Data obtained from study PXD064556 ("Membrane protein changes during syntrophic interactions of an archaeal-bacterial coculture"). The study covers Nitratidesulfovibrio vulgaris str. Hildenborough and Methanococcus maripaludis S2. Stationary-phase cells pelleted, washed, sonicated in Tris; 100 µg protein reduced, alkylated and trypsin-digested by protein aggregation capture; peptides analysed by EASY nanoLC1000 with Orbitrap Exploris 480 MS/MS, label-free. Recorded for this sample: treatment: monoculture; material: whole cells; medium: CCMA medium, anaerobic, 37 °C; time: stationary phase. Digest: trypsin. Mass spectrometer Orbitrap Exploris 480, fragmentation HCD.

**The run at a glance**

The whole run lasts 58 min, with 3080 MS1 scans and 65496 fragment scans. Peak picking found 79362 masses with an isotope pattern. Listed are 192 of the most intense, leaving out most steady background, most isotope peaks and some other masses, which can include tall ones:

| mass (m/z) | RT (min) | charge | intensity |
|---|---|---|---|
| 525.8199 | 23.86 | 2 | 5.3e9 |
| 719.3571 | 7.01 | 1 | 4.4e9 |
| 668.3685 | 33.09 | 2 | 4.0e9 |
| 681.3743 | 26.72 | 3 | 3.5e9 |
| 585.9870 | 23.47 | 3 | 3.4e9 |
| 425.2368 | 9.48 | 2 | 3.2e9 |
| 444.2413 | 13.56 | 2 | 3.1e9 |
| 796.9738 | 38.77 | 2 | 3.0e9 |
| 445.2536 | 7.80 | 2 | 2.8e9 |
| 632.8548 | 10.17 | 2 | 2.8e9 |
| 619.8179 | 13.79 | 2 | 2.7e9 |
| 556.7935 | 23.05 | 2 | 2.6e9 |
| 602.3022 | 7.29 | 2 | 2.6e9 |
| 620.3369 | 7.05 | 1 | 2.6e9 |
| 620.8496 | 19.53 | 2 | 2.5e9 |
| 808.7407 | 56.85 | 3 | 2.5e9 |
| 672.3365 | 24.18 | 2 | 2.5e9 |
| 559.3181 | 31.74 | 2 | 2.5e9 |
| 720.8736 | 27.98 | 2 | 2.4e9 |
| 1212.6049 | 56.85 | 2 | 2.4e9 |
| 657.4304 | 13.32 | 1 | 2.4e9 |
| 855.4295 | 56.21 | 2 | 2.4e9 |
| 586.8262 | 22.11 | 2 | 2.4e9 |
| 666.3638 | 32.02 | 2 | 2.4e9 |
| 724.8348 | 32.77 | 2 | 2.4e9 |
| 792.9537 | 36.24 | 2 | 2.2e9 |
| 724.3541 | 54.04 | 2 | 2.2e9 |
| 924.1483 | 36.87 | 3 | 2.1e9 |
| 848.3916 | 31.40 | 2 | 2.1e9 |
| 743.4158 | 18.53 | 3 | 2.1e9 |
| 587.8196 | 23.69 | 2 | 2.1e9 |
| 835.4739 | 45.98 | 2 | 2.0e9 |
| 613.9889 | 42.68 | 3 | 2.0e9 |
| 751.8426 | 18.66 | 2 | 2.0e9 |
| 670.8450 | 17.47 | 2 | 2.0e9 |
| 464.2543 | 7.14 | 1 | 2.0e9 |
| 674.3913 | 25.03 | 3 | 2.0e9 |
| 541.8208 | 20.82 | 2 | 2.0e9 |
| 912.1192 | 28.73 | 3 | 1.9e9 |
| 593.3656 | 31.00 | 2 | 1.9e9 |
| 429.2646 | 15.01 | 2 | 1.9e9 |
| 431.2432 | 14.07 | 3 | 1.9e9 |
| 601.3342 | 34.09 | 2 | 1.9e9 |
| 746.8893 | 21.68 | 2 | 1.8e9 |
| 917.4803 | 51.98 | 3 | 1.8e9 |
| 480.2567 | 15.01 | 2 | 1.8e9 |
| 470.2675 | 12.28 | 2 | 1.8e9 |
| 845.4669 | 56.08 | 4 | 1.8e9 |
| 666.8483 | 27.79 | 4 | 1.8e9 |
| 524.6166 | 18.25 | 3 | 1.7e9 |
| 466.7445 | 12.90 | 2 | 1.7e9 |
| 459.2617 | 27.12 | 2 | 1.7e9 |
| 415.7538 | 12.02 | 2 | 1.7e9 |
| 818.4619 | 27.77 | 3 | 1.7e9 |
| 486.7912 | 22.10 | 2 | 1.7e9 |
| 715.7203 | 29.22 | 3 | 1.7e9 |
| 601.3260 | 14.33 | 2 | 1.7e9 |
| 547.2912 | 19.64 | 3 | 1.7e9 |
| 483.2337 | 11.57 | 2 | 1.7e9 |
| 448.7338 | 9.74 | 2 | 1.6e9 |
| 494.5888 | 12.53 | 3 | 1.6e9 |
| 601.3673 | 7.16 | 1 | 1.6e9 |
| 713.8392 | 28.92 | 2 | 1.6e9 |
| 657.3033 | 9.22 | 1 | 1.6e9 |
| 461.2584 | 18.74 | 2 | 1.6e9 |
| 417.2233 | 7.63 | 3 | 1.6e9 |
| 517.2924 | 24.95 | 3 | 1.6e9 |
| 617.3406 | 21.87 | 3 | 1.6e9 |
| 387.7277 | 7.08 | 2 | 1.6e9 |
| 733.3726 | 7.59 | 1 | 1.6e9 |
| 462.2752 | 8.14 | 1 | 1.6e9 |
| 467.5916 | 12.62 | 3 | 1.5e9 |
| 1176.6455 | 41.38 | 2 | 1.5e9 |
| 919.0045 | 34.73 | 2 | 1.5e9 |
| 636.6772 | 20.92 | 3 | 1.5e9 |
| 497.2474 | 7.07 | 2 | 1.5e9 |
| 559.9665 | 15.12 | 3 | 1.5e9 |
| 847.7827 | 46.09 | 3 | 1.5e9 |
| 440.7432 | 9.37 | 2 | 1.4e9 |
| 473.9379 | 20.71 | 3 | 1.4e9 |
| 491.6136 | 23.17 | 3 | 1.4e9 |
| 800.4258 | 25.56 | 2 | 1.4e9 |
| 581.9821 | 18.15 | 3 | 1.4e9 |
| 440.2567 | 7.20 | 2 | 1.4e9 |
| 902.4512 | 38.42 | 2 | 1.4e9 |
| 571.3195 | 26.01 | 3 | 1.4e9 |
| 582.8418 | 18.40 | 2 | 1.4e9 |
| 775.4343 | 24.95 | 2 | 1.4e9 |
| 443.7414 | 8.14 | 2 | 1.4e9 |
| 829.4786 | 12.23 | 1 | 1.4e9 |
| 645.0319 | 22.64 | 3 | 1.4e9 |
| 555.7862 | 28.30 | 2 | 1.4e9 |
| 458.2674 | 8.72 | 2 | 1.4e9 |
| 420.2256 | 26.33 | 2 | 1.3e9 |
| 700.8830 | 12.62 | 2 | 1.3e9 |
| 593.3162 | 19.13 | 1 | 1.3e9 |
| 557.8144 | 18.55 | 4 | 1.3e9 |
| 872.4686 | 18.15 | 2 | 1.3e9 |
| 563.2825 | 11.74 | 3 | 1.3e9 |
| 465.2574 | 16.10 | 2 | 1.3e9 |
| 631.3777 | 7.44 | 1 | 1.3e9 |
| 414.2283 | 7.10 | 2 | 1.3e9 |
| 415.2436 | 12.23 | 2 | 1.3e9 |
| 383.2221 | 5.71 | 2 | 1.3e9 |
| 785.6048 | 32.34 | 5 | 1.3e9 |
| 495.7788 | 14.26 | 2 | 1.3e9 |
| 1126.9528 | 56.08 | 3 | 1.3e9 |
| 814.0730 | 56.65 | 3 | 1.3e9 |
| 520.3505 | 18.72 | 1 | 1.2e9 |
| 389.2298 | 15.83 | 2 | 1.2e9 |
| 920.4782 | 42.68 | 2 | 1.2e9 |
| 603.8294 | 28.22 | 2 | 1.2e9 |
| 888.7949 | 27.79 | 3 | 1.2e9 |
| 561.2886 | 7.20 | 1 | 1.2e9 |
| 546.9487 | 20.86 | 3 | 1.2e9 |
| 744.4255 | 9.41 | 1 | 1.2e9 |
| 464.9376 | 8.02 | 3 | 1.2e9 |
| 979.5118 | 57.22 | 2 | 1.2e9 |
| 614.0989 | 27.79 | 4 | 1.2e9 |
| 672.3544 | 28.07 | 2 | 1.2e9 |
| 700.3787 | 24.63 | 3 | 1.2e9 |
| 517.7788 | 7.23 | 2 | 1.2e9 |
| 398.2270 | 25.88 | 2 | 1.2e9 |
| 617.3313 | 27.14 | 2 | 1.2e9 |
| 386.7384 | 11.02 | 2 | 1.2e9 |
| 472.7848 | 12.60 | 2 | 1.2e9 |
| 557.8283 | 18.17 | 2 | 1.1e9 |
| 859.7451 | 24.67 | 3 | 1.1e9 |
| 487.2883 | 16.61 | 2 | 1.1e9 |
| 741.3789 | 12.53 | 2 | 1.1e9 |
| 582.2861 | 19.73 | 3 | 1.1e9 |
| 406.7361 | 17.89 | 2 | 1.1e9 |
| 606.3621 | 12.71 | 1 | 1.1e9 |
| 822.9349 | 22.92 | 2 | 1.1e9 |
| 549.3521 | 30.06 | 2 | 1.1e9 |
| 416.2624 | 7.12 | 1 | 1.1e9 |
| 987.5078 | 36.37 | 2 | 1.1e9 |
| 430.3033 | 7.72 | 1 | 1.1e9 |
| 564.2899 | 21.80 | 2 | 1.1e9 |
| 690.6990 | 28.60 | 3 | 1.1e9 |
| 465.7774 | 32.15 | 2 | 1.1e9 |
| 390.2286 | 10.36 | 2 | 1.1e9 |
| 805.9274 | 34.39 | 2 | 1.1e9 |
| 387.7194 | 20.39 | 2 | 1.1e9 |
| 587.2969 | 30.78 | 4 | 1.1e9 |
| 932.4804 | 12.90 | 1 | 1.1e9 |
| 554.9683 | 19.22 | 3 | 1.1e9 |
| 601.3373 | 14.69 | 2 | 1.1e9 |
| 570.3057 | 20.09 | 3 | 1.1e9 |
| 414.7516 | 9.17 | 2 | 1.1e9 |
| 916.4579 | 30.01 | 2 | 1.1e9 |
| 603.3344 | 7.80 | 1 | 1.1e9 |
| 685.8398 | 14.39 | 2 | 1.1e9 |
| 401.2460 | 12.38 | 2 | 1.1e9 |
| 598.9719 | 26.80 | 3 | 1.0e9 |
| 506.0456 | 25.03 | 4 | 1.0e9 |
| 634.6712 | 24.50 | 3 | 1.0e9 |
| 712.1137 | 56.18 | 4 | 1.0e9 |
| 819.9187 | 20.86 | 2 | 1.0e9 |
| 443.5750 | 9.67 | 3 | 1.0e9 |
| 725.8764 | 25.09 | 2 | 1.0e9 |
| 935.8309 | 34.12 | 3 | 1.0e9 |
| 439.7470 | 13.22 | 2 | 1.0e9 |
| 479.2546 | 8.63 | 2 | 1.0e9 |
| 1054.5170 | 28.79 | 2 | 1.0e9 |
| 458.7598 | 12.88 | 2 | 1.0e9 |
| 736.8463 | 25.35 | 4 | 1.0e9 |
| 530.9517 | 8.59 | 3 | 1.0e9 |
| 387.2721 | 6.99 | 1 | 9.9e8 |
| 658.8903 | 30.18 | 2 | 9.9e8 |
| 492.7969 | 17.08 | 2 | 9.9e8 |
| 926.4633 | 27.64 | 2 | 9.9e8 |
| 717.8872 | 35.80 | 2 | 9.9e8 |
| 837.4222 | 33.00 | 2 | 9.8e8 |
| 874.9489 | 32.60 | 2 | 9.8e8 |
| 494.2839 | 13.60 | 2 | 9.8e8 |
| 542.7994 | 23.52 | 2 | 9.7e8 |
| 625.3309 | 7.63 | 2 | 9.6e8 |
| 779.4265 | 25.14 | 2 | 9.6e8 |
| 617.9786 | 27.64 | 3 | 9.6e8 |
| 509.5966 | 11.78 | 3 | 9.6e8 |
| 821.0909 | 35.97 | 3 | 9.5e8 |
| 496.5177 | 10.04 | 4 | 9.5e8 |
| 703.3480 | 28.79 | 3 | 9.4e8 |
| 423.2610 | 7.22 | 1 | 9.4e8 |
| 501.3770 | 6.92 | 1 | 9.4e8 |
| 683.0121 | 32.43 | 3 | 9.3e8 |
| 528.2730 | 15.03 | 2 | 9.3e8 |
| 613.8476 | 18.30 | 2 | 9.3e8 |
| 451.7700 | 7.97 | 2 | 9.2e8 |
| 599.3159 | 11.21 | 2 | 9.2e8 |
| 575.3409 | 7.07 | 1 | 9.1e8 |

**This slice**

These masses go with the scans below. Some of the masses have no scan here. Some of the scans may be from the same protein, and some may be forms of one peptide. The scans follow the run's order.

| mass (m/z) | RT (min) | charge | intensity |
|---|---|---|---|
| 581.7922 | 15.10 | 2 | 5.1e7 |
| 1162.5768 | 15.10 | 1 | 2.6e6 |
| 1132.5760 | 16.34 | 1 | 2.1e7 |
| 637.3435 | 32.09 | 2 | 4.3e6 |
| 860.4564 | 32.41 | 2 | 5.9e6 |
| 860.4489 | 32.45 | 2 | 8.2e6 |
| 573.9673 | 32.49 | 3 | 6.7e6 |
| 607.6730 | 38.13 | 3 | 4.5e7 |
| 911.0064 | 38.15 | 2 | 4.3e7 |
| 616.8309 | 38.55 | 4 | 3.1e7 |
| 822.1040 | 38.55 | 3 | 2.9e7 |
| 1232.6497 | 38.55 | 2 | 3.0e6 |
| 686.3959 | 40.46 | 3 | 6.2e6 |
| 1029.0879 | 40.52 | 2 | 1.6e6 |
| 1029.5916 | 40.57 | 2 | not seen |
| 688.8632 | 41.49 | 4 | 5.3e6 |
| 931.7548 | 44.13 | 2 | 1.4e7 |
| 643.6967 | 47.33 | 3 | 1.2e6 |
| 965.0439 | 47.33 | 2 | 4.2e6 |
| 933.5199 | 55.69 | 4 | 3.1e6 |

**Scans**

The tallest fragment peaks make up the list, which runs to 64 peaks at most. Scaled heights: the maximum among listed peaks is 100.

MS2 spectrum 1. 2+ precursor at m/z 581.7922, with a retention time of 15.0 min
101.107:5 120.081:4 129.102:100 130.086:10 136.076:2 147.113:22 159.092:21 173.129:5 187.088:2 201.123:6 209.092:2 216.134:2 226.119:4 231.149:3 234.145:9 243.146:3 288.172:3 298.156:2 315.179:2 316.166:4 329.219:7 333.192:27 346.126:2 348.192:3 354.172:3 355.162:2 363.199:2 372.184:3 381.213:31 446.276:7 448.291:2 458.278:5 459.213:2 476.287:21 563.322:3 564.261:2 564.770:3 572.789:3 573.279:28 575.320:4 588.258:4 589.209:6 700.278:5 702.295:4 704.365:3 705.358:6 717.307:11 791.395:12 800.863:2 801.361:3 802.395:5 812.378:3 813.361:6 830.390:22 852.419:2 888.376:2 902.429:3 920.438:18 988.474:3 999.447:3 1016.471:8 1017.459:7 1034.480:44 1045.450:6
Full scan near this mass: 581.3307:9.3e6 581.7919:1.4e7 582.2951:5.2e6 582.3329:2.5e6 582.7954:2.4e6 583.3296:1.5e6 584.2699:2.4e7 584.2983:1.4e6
Putative IDs:
1. KNESEEIWK [0.99]
Source protein: GMP synthase [glutamine-hydrolyzing] subunit B (guaAB, Q6LYU3)
Fragment annotation: a1 at 101.107 | y1-H2O at 129.102 | y1-NH3 at 130.086 | y1 at 147.113 | Imm-W at 159.092 | b2-NH3 at 226.119 | b2 at 243.146 | y2-H2O at 315.179 | y2-NH3 at 316.166 | y2 at 333.192 | int. ESE at 346.126 | b3-NH3 at 355.162 | y3 at 446.276 | int. SEEI at 459.213 | precursor-H2O++ at 572.789 | precursor-NH3++ at 573.279 | y4 at 575.320 | b5 at 588.258 | b6-NH3 at 700.278 | y5 at 704.365 | b6 at 717.307 | y6 at 791.395 | a7 at 802.395 | b7-H2O at 812.378 | b7-NH3 at 813.361 | b7 at 830.390 | y7-H2O at 902.429 | y7 at 920.438 | a8 at 988.474 | b8-NH3 at 999.447 | b8 at 1016.471 | y8-NH3 at 1017.459 | y8 at 1034.480

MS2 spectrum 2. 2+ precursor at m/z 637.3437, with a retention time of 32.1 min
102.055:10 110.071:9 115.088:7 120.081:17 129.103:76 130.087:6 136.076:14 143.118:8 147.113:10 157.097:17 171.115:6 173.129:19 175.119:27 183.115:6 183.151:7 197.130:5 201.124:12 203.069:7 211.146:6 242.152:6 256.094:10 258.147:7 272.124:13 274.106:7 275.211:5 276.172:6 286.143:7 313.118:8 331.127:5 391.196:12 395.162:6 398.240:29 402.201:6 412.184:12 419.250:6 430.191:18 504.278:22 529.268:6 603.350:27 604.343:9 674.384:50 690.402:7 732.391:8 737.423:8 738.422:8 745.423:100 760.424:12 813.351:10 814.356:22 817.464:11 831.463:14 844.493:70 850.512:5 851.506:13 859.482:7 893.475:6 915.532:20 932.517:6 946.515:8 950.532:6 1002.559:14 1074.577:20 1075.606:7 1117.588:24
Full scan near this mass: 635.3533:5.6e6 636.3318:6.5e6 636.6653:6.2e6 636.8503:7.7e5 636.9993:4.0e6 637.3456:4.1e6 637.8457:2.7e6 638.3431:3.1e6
Putative IDs:
1. GVDSAVAAVLTDR [0.99]
Source protein: GMP synthase [glutamine-hydrolyzing] subunit B (guaAB, Q6LYU3)
Fragment annotation: a2 at 129.103 | int. AV-CO at 143.118 | b2 at 157.097 | int. AV at 171.115 | y1 at 175.119 | int. DS at 203.069 | int. AVA at 242.152 | int. DSA-H2O at 256.094 | int. SAV at 258.147 | b3 at 272.124 | int. DSA at 274.106 | y3 at 391.196 | a5 at 402.201 | b5-H2O at 412.184 | b5 at 430.191 | y4 at 504.278 | b6 at 529.268 | y5 at 603.350 | y6 at 674.384 | y7 at 745.423 | y8 at 844.493 | y9 at 915.532 | y10 at 1002.559 | y11 at 1117.588

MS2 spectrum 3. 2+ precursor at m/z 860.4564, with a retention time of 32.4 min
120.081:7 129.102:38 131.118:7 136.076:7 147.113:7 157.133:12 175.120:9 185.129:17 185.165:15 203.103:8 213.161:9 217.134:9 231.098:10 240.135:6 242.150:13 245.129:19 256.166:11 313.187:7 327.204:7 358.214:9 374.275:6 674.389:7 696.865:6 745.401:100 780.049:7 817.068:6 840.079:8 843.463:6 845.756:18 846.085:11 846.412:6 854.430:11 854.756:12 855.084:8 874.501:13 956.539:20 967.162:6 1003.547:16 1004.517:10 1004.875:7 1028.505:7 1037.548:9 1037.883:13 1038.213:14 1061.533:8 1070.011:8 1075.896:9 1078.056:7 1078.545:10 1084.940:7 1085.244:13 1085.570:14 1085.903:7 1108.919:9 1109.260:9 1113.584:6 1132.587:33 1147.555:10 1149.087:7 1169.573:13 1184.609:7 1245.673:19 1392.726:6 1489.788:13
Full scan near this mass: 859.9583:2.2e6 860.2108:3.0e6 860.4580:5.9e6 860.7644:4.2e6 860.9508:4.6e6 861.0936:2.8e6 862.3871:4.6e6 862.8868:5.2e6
Putative IDs:
1. TEPFIEESIEEIRK [0.90]
Source protein: GMP synthase [glutamine-hydrolyzing] subunit B (guaAB, Q6LYU3)
Fragment annotation: Imm-F at 120.081 | y1-H2O at 129.102 | y1 at 147.113 | a2 at 203.103 | b2 at 231.098 | int. PFI at 358.214 | y5 at 674.389 | y11++ at 696.865 | y12++ at 745.401 | y7 at 874.501 | y8 at 1003.547 | b9-H2O at 1028.505 | y9 at 1132.587 | y10 at 1245.673 | y11 at 1392.726 | y12 at 1489.788

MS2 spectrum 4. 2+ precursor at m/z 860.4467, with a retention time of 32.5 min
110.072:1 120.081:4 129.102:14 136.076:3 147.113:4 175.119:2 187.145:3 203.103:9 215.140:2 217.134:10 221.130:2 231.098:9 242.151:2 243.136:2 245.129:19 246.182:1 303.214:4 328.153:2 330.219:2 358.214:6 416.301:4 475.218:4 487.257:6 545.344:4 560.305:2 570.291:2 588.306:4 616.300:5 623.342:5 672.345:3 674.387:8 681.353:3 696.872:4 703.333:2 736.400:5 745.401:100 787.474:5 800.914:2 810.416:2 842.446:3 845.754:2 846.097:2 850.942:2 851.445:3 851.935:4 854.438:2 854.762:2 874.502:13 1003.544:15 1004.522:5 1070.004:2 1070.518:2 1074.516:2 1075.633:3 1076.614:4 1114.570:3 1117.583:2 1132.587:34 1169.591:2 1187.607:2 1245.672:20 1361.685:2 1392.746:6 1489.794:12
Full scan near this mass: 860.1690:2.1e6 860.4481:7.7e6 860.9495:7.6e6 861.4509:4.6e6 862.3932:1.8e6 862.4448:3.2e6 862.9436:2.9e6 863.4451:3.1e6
Same precursor as scan 3 and at about the same time. The peaks in common include scan 3's y7, y8, y9, y10, y11, y11++, y12 and y12++.
Putative IDs:
1. TEPFIEESIEEIRK [0.99]
Source protein: GMP synthase [glutamine-hydrolyzing] subunit B (guaAB, Q6LYU3)
Fragment annotation: Imm-F at 120.081 | y1-H2O at 129.102 | y1 at 147.113 | a2 at 203.103 | int. IE-CO at 215.140 | int. PF-CO at 217.134 | b2 at 231.098 | int. IE at 243.136 | int. PF at 245.129 | y2 at 303.214 | b3 at 328.153 | int. PFI at 358.214 | y3 at 416.301 | b4 at 475.218 | int. EPFI at 487.257 | y4 at 545.344 | b5-H2O at 570.291 | b5 at 588.306 | int. PFIEE at 616.300 | y10++ at 623.342 | y5 at 674.387 | y11++ at 696.872 | int. PFIEES at 703.333 | y12-H2O++ at 736.400 | y12++ at 745.401 | y6 at 787.474 | y13-H2O++ at 800.914 | precursor-H2O++ at 851.445 | precursor-NH3++ at 851.935 | y7 at 874.502 | y8 at 1003.544 | y9-H2O at 1114.570 | y9 at 1132.587 | y10 at 1245.672 | y11 at 1392.746 | y12 at 1489.794

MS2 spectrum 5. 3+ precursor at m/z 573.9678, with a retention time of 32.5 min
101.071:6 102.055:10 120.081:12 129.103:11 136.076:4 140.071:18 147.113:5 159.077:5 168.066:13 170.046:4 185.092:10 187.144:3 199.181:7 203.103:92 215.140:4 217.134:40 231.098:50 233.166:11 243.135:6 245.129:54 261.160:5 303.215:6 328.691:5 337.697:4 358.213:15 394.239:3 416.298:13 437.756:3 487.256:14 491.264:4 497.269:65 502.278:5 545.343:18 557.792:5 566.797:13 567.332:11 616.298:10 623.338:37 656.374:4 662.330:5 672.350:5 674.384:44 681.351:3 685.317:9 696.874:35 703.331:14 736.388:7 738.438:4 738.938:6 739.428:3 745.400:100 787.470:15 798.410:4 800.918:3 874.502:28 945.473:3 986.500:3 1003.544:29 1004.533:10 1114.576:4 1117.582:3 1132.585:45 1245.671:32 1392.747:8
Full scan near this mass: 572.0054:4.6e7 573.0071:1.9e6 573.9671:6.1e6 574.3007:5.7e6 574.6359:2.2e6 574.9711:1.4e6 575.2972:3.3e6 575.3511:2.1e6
Same neutral mass as scan 4, in a different charge state and at about the same time. Recurring here: that scan's y7, y8, y9, y10, y10++, y11, y11++ and y12++.
Putative IDs:
1. TEPFIEESIEEIRK [0.99]
Source protein: GMP synthase [glutamine-hydrolyzing] subunit B (guaAB, Q6LYU3)
Fragment annotation: Imm-E at 102.055 | Imm-F at 120.081 | y1-H2O at 129.103 | y1 at 147.113 | a2 at 203.103 | int. IE-CO at 215.140 | int. PF-CO at 217.134 | b2 at 231.098 | int. FI-CO at 233.166 | int. IE at 243.135 | int. PF at 245.129 | int. FI at 261.160 | y2 at 303.215 | y5-H2O++ at 328.691 | y5++ at 337.697 | int. PFI at 358.213 | y6++ at 394.239 | y3 at 416.298 | y7++ at 437.756 | int. EPFI at 487.256 | y12+++ at 497.269 | y8++ at 502.278 | y4 at 545.343 | y9-H2O++ at 557.792 | y9++ at 566.797 | int. PFIEE at 616.298 | y10++ at 623.338 | y5-H2O at 656.374 | y5 at 674.384 | y11++ at 696.874 | int. PFIEES at 703.331 | y12-H2O++ at 736.388 | y12++ at 745.400 | y6 at 787.470 | y13-H2O++ at 800.918 | y7 at 874.502 | y8 at 1003.544 | y9-H2O at 1114.576 | y9 at 1132.585 | y10 at 1245.671 | y11 at 1392.747

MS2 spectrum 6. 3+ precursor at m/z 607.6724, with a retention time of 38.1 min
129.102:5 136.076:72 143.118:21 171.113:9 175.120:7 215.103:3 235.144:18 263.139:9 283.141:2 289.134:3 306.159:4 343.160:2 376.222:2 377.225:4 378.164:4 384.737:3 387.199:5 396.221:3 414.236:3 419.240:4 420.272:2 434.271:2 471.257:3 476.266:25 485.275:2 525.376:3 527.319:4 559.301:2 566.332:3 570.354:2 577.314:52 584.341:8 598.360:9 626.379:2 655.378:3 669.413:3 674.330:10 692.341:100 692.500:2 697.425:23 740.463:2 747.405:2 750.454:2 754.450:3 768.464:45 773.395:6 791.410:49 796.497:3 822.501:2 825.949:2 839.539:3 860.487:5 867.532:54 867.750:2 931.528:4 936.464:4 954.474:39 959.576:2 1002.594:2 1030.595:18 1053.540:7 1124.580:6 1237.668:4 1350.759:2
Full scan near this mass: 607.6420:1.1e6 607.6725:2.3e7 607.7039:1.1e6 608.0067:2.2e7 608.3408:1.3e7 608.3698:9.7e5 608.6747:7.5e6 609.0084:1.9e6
Putative IDs:
1. AVGDKLLAVYVDTGLMR [0.99]
Source protein: GMP synthase [glutamine-hydrolyzing] subunit B (guaAB, Q6LYU3)
Fragment annotation: Imm-Y at 136.076 | a2 at 143.118 | b2 at 171.113 | y1 at 175.120 | int. VD at 215.103 | int. VY-CO at 235.144 | int. VY at 263.139 | y2-NH3 at 289.134 | y2 at 306.159 | b4 at 343.160 | b8-NH3++ at 376.222 | int. YVD at 378.164 | b8++ at 384.737 | y7-H2O++ at 387.199 | int. GDKL at 414.236 | y3 at 419.240 | b9++ at 434.271 | b5 at 471.257 | y4 at 476.266 | y5-H2O at 559.301 | b6-H2O at 566.332 | y5 at 577.314 | b6 at 584.341 | y6-H2O at 674.330 | y6 at 692.341 | b7 at 697.425 | a8 at 740.463 | b8-H2O at 750.454 | b8 at 768.464 | y7-H2O at 773.395 | y7 at 791.410 | y15++ at 825.949 | a9 at 839.539 | b9 at 867.532 | y8-H2O at 936.464 | y8 at 954.474 | a10 at 1002.594 | b10 at 1030.595 | y9 at 1053.540 | y10 at 1124.580 | y11 at 1237.668 | y12 at 1350.759

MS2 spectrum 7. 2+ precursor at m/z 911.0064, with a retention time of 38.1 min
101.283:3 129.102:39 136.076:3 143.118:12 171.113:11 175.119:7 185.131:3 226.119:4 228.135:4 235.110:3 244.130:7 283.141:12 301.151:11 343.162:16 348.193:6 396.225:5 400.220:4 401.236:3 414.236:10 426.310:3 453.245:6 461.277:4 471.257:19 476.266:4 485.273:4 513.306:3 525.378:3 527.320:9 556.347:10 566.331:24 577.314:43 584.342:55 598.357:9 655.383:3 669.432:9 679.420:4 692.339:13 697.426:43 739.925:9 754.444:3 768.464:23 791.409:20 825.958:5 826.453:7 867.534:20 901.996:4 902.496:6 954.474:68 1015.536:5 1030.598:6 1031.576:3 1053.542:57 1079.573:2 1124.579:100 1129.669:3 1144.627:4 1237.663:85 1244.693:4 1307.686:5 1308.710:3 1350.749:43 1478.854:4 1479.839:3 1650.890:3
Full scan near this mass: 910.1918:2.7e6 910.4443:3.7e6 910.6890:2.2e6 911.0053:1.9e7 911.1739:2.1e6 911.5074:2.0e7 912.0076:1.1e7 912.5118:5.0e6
The same neutral mass as scan 6, at another charge and at about the same time. The peaks in common include scan 6's y5, y6, y7, y8, y9, y10, y11 and y12.
Putative IDs:
1. AVGDKLLAVYVDTGLMR [0.99]
Source protein: GMP synthase [glutamine-hydrolyzing] subunit B (guaAB, Q6LYU3)
Fragment annotation: Imm-Y at 136.076 | a2 at 143.118 | b2 at 171.113 | y1 at 175.119 | int. LA at 185.131 | b3 at 228.135 | int. DK at 244.130 | int. GDK at 301.151 | b4 at 343.162 | int. VGDK at 400.220 | y3-H2O at 401.236 | int. GDKL at 414.236 | int. KLLA at 426.310 | b5-H2O at 453.245 | b5 at 471.257 | y4 at 476.266 | a6 at 556.347 | b6-H2O at 566.331 | y5 at 577.314 | b6 at 584.342 | a7 at 669.432 | b7-H2O at 679.420 | y6 at 692.339 | b7 at 697.426 | y13++ at 739.925 | b8 at 768.464 | y7 at 791.409 | b9 at 867.534 | precursor-H2O++ at 901.996 | precursor-NH3++ at 902.496 | y8 at 954.474 | b10 at 1030.598 | y9 at 1053.542 | y10 at 1124.579 | b11 at 1129.669 | y11 at 1237.663 | b12 at 1244.693 | y12 at 1350.749 | y13 at 1478.854 | y15 at 1650.890

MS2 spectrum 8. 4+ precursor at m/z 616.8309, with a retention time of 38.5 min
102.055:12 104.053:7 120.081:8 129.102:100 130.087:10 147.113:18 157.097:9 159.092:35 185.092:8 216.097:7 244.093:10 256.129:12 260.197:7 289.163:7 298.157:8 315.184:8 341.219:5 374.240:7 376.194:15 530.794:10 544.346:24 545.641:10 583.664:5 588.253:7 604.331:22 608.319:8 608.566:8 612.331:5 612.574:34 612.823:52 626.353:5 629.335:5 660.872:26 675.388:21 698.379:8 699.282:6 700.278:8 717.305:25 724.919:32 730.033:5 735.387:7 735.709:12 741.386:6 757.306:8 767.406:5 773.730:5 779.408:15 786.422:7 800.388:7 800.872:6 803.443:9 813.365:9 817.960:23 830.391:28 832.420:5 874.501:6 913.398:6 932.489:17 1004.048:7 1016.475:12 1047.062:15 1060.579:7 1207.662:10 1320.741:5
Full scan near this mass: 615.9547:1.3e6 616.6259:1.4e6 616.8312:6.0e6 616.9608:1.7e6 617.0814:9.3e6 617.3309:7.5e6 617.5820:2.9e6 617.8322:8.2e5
Against scan 1, the neutral mass is about 1301.72 Da heavier. The peaks in common include scan 1's b6, b7, b8 and y1.
Putative IDs:
1. KNESEEIWKIFKEQMGLNLK [0.99]
Source protein: GMP synthase [glutamine-hydrolyzing] subunit B (guaAB, Q6LYU3)
Fragment annotation: Imm-E at 102.055 | Imm-M at 104.053 | Imm-F at 120.081 | y1-H2O at 129.102 | y1-NH3 at 130.087 | y1 at 147.113 | Imm-W at 159.092 | int. NE-CO at 216.097 | int. NE at 244.093 | y2 at 260.197 | int. WK at 315.184 | int. LNL at 341.219 | y3 at 374.240 | y9++ at 530.794 | y5 at 544.346 | y13+++ at 545.641 | y10++ at 604.331 | precursor-H2O++++ at 612.331 | precursor-NH3++++ at 612.574 | precursor-NH3++++ iso1 at 612.823 | y15+++ at 626.353 | b10++ at 629.335 | y11++ at 660.872 | y6 at 675.388 | y17+++ at 698.379 | b6-NH3 at 700.278 | b6 at 717.305 | y12++ at 724.919 | b18+++ at 735.709 | y18+++ at 741.386 | y19+++ at 779.408 | y7-NH3 at 786.422 | y7 at 803.443 | b7-NH3 at 813.365 | y13++ at 817.960 | b7 at 830.391 | y14++ at 874.501 | y8 at 932.489 | b8 at 1016.475 | y17++ at 1047.062 | y9 at 1060.579 | y10 at 1207.662 | y11 at 1320.741

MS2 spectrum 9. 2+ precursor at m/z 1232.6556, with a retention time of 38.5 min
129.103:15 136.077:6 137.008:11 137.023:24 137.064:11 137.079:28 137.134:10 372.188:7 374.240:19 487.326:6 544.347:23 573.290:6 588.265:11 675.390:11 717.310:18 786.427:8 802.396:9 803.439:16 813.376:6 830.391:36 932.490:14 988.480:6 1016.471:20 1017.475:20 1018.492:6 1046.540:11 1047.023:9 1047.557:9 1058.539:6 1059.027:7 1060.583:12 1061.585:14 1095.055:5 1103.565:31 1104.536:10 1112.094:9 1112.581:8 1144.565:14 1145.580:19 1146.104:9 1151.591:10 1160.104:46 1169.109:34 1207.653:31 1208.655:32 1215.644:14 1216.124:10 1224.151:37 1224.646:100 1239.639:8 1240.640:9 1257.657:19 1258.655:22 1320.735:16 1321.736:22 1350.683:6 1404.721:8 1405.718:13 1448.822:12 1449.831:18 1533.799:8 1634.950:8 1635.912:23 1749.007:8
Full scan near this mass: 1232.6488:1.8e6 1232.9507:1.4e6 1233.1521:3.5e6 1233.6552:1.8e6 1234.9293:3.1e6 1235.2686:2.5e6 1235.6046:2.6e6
Same neutral mass as scan 8, in a different charge state and at about the same time. The peaks in common include scan 8's y3, y5, y6, y7, y8, y9, y10 and y11.
Putative IDs:
1. KNESEEIWKIFKEQMGLNLK [0.99]
Source protein: GMP synthase [glutamine-hydrolyzing] subunit B (guaAB, Q6LYU3)
Fragment annotation: y1-H2O at 129.103 | b3 at 372.188 | y3 at 374.240 | y4 at 487.326 | y5 at 544.347 | b5 at 588.265 | y6 at 675.390 | b6 at 717.310 | y7-NH3 at 786.427 | a7 at 802.396 | y7 at 803.439 | b7 at 830.391 | y8 at 932.490 | a8 at 988.480 | b8 at 1016.471 | b8 iso1 at 1017.475 | y9 at 1060.583 | y9 iso1 at 1061.585 | b9 at 1144.565 | y19-NH3++ at 1160.104 | y10 at 1207.653 | y10 iso1 at 1208.655 | precursor-NH3++ at 1224.151 | precursor-NH3++ iso1 at 1224.646 | b10-H2O at 1239.639 | b10-H2O iso1 at 1240.640 | b10 at 1257.657 | b10 iso1 at 1258.655 | y11 at 1320.735 | y11 iso1 at 1321.736 | b11 at 1404.721 | b11 iso1 at 1405.718 | y12 at 1448.822 | y12 iso1 at 1449.831

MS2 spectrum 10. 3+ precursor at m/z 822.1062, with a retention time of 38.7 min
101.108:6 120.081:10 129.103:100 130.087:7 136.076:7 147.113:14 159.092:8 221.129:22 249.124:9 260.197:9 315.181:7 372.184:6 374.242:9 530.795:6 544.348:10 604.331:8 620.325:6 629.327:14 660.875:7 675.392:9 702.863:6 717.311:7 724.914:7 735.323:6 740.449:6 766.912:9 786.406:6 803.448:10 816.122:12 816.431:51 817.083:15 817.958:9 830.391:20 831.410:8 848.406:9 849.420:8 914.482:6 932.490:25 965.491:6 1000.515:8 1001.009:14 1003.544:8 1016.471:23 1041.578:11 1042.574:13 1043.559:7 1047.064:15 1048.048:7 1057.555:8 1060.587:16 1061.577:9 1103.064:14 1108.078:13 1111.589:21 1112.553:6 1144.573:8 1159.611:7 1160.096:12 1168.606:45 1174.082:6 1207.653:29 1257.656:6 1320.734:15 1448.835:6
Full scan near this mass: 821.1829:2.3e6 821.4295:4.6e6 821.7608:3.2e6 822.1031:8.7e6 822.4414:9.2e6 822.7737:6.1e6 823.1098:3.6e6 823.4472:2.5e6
Same neutral mass as scan 9, at another charge and at about the same time. Recurring here: that scan's y5, y6, y7, y8, y9, y10, y11 and y12.
Putative IDs:
1. KNESEEIWKIFKEQMGLNLK [0.99]
Source protein: GMP synthase [glutamine-hydrolyzing] subunit B (guaAB, Q6LYU3)
Fragment annotation: a1 at 101.108 | Imm-F at 120.081 | y1-H2O at 129.103 | y1-NH3 at 130.087 | y1 at 147.113 | Imm-W at 159.092 | y2 at 260.197 | int. WK at 315.181 | b3 at 372.184 | y3 at 374.242 | y9++ at 530.795 | y5 at 544.348 | y10++ at 604.331 | b10-H2O++ at 620.325 | b10++ at 629.327 | y11++ at 660.875 | y6 at 675.392 | b11++ at 702.863 | b6 at 717.311 | y12++ at 724.914 | b12++ at 766.912 | y7 at 803.448 | precursor-NH3+++ at 816.431 | y13++ at 817.958 | b7 at 830.391 | y8-H2O at 914.482 | y8 at 932.490 | y16++ at 1003.544 | b8 at 1016.471 | y9-H2O at 1042.574 | y9-NH3 at 1043.559 | y17++ at 1047.064 | y9 at 1060.587 | b18++ at 1103.064 | y18++ at 1111.589 | b9 at 1144.573 | b19++ at 1159.611 | y19-NH3++ at 1160.096 | y19++ at 1168.606 | y10 at 1207.653 | b10 at 1257.656 | y11 at 1320.734 | y12 at 1448.835

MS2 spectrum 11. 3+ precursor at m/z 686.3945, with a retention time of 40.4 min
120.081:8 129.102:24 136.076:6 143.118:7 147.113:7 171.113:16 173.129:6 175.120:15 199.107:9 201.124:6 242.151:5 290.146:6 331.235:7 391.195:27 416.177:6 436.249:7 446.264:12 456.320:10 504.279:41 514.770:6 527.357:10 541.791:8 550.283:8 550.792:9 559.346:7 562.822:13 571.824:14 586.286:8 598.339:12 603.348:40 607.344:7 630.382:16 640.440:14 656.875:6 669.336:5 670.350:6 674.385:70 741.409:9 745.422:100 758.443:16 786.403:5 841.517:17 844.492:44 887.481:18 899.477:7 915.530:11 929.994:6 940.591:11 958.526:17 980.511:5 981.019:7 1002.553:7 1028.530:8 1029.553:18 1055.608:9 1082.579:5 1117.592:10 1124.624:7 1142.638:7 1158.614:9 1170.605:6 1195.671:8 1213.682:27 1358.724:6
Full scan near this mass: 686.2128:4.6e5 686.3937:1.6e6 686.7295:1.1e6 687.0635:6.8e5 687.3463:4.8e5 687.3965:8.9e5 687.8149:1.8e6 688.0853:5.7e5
Relative to scan 2, this peptide measures about 783.49 Da heavier. Recurring here: scan 2's y4, y5, y6, y7, y8, y9, y10 and y11. Shifted by that mass: that scan's b2 to 940.591 (b10 here), b3 to 1055.608 (b11 here), b5 to 1213.682 (b13 here).
Putative IDs:
1. KTIIALSGGVDSAVAAVLTDR [0.99]
Source protein: GMP synthase [glutamine-hydrolyzing] subunit B (guaAB, Q6LYU3)
Fragment annotation: int. AV-CO at 143.118 | int. AV at 171.113 | int. LS-CO at 173.129 | y1 at 175.120 | int. LS at 201.124 | int. AVA at 242.151 | y2 at 290.146 | y3 at 391.195 | b4 at 456.320 | y4 at 504.279 | b5 at 527.357 | b12-H2O++ at 562.822 | b12++ at 571.824 | b13-H2O++ at 598.339 | y5 at 603.348 | b13++ at 607.344 | b6 at 640.440 | b14++ at 656.875 | y6 at 674.385 | y7 at 745.422 | b9 at 841.517 | y8 at 844.492 | y9 at 915.530 | b10 at 940.591 | y10 at 1002.553 | b11 at 1055.608 | y11 at 1117.592 | b12-H2O at 1124.624 | b12 at 1142.638 | b13-H2O at 1195.671 | b13 at 1213.682

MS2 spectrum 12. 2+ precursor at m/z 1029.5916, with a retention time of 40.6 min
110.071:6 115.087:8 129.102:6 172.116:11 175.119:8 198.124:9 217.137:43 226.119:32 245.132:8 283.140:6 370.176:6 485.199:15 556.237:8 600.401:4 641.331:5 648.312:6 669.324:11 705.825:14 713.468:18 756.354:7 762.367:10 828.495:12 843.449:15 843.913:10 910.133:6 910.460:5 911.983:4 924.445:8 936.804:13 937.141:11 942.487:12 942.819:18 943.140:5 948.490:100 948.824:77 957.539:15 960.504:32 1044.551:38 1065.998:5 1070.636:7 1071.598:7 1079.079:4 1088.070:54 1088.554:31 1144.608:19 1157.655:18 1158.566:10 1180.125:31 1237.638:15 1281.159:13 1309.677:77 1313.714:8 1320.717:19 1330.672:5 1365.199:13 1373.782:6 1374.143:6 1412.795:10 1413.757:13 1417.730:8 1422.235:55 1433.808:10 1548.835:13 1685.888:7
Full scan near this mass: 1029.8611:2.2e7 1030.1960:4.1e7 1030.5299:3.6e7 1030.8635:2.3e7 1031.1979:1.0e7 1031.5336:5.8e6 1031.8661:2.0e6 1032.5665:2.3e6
Putative IDs:
1. KTIIALSGGVDSAVAAVLTDR at M+1 [0.55]
Source protein: GMP synthase [glutamine-hydrolyzing] subunit B (guaAB, Q6LYU3), if the peptide is right
Fragment annotation: y1 at 175.119 | y14 at 1330.672 | y15 at 1417.730

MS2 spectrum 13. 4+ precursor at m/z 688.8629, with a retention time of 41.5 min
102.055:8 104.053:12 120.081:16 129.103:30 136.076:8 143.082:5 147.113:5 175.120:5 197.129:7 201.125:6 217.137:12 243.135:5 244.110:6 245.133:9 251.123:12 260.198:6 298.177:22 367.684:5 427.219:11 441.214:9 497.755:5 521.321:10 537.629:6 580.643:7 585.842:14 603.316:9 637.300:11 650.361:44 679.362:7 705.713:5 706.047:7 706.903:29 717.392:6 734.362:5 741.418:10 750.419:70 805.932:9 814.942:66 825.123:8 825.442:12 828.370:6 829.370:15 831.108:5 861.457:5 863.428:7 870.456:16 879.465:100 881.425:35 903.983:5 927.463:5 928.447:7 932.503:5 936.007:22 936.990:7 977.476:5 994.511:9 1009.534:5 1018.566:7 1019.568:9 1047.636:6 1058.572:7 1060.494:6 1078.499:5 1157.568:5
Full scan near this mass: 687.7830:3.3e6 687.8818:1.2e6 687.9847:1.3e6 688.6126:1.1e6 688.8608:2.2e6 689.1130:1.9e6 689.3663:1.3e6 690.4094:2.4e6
Putative IDs:
1. MFKTEPFIEESIEEIRKQIDNR [0.90]
Source protein: GMP synthase [glutamine-hydrolyzing] subunit B (guaAB, Q6LYU3) (or a close relative)
Fragment annotation: Imm-E at 102.055 | Imm-M at 104.053 | Imm-F at 120.081 | y1 at 175.120 | a2 at 251.123 | b6++ at 367.684 | b7++ at 441.214 | b8++ at 497.755 | b5 at 637.300 | y17+++ at 706.047 | b6 at 734.362 | y20+++ at 825.442 | b7-H2O at 863.428 | b7 at 881.425 | b8-NH3 at 977.476 | b8 at 994.511 | y17++ at 1058.572

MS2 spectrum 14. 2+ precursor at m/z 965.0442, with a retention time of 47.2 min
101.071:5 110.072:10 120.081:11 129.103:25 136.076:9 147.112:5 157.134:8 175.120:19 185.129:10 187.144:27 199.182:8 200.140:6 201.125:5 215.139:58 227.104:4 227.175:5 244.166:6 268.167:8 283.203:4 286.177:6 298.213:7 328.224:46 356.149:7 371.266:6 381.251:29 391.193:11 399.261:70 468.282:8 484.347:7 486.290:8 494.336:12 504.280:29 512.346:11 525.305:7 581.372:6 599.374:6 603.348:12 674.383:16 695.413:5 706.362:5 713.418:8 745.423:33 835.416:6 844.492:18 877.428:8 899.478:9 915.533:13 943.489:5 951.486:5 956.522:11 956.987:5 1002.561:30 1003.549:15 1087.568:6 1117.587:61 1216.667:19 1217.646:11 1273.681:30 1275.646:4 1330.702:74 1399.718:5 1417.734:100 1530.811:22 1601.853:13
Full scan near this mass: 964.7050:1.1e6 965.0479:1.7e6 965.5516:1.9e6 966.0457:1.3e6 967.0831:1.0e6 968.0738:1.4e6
Relative to scan 11, this peptide measures about 128.09 Da lighter. Recurring here: that scan's y4, y5, y6, y7, y8, y9, y10 and y11. Moved by the same mass: that scan's b4 to 328.224 (b3 here), b5 to 399.261 (b4 here), b6 to 512.346 (b5 here), b9 to 713.418 (b8 here).
Putative IDs:
1. TIIALSGGVDSAVAAVLTDR [0.99]
Source protein: GMP synthase [glutamine-hydrolyzing] subunit B (guaAB, Q6LYU3)
Fragment annotation: int. IA-CO at 157.134 | y1 at 175.120 | int. IA at 185.129 | a2 at 187.144 | int. II-CO at 199.182 | int. LS at 201.125 | b2 at 215.139 | int. II at 227.175 | int. IIA at 298.213 | b3 at 328.224 | a4 at 371.266 | b4-H2O at 381.251 | y3 at 391.193 | b4 at 399.261 | a5 at 484.347 | b5-H2O at 494.336 | y4 at 504.280 | b5 at 512.346 | b6-H2O at 581.372 | b6 at 599.374 | y5 at 603.348 | y6 at 674.383 | b8-H2O at 695.413 | b8 at 713.418 | y7 at 745.423 | y8 at 844.492 | y9 at 915.533 | precursor-NH3++ at 956.522 | y10 at 1002.561 | y11 at 1117.587 | y12 at 1216.667 | y13 at 1273.681 | y14 at 1330.702 | y15-H2O at 1399.718 | y15 at 1417.734 | y16 at 1530.811 | y17 at 1601.853

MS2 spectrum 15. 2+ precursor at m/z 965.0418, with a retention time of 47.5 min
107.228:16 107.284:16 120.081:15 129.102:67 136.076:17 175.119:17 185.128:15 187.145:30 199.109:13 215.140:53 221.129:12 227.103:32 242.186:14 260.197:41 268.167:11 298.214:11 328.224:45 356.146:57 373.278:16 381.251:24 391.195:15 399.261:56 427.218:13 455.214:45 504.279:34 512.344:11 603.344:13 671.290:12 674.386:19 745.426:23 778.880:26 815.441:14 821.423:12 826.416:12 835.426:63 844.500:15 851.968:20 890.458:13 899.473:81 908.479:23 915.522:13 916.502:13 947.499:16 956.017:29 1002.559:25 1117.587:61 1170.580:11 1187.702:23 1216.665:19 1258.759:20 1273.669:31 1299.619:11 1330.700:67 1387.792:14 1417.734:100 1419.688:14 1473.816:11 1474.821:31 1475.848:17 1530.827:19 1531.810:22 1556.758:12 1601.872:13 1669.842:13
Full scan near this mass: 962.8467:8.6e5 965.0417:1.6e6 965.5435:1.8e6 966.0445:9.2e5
Same precursor as scan 14 and at about the same time. Recurring here: scan 14's y10, y11, y12, y13, y14, y15, y16 and y17.
Putative IDs:
1. TIIALSGGVDSAVAAVLTDR [0.99]
Source protein: GMP synthase [glutamine-hydrolyzing] subunit B (guaAB, Q6LYU3)
Fragment annotation: y1 at 175.119 | int. IA at 185.128 | a2 at 187.145 | b2 at 215.140 | int. IIA at 298.214 | b3 at 328.224 | b4-H2O at 381.251 | y3 at 391.195 | b4 at 399.261 | y4 at 504.279 | b5 at 512.344 | y5 at 603.344 | y6 at 674.386 | y7 at 745.426 | y8 at 844.500 | y9 at 915.522 | y10 at 1002.559 | y11 at 1117.587 | y12 at 1216.665 | y13 at 1273.669 | y14 at 1330.700 | y15 at 1417.734 | y16 at 1530.827 | y17 at 1601.872

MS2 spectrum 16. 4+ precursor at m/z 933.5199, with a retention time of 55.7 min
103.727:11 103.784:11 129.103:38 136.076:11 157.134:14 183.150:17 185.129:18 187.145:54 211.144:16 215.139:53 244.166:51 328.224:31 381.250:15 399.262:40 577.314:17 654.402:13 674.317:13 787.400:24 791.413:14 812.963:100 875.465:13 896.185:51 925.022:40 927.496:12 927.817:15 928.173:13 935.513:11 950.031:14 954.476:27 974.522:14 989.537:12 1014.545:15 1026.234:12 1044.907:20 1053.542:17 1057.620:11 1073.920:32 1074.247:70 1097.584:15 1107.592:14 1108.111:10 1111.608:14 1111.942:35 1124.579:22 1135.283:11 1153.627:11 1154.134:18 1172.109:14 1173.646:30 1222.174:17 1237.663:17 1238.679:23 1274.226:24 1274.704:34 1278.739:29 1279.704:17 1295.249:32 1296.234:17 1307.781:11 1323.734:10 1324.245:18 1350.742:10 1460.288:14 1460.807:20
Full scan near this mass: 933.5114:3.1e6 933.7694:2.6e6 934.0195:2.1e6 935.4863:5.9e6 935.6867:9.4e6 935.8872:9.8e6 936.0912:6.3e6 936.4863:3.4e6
Compared with scan 14, this peptide measures about 1801.98 Da heavier. Shared peaks include scan 14's b2, b3 and b4.
Putative IDs:
1. TIIALSGGVDSAVAAVLTDRAVGDKLLAVYVDTGLMR [0.99]
Source protein: GMP synthase [glutamine-hydrolyzing] subunit B (guaAB, Q6LYU3)
Fragment annotation: Imm-Y at 136.076 | int. IA-CO at 157.134 | int. IA at 185.129 | a2 at 187.145 | b2 at 215.139 | b3 at 328.224 | b4-H2O at 381.250 | b4 at 399.262 | y5 at 577.314 | y6-H2O at 674.317 | y7 at 791.413 | y16++ at 875.465 | y27+++ at 935.513 | y8 at 954.476 | b11 at 1014.545 | y31+++ at 1044.907 | y9 at 1053.542 | y32+++ at 1073.920 | y32+++ iso1 at 1074.247 | y33+++ at 1111.608 | y33+++ iso1 at 1111.942 | y10 at 1124.579 | y34+++ at 1135.283 | y21++ at 1153.627 | y21++ iso1 at 1154.134 | y11 at 1237.663 | y23++ at 1238.679 | y24++ at 1274.226 | b27-H2O++ at 1295.249 | y25++ at 1323.734 | y25++ iso1 at 1324.245 | y12 at 1350.742 | y28++ at 1460.288 | y13-H2O at 1460.807

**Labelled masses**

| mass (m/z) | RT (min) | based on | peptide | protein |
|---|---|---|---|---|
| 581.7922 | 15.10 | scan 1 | KNESEEIWK | guaAB |
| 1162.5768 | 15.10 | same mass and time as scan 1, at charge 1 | KNESEEIWK | guaAB |
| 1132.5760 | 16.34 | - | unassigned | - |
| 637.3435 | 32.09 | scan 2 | GVDSAVAAVLTDR | guaAB |
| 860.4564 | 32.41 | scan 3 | TEPFIEESIEEIRK | guaAB |
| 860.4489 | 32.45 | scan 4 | TEPFIEESIEEIRK | guaAB |
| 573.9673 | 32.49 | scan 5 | TEPFIEESIEEIRK | guaAB |
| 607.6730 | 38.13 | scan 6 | AVGDKLLAVYVDTGLMR | guaAB |
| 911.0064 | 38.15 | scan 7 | AVGDKLLAVYVDTGLMR | guaAB |
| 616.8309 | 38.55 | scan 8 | KNESEEIWKIFKEQMGLNLK | guaAB |
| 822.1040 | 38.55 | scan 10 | KNESEEIWKIFKEQMGLNLK | guaAB |
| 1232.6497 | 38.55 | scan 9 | KNESEEIWKIFKEQMGLNLK | guaAB |
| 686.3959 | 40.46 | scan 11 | KTIIALSGGVDSAVAAVLTDR | guaAB |
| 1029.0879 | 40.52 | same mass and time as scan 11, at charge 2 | KTIIALSGGVDSAVAAVLTDR | guaAB |
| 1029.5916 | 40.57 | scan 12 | KTIIALSGGVDSAVAAVLTDR at M+1 (uncertain) | guaAB, if the peptide is right |
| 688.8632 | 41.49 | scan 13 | MFKTEPFIEESIEEIRKQIDNR | guaAB (or a close relative) |
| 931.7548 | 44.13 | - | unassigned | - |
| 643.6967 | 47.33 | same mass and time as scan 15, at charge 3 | TIIALSGGVDSAVAAVLTDR | guaAB |
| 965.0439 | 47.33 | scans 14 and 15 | TIIALSGGVDSAVAAVLTDR | guaAB |
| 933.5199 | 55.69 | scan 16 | TIIALSGGVDSAVAAVLTDRAVGDKLLAVYVDTGLMR | guaAB |

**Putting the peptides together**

- Scans 1, 2, 3, 4, 5, 6, 7, 8, 9, 10, 11, 13, 14, 15 and 16: 9 peptides of GMP synthase [glutamine-hydrolyzing] subunit B (guaAB, Q6LYU3). These scans cover residues 1-80 of its 310 residues. 1 of the peptides could also come from a close relative. Scan 12 may belong here too.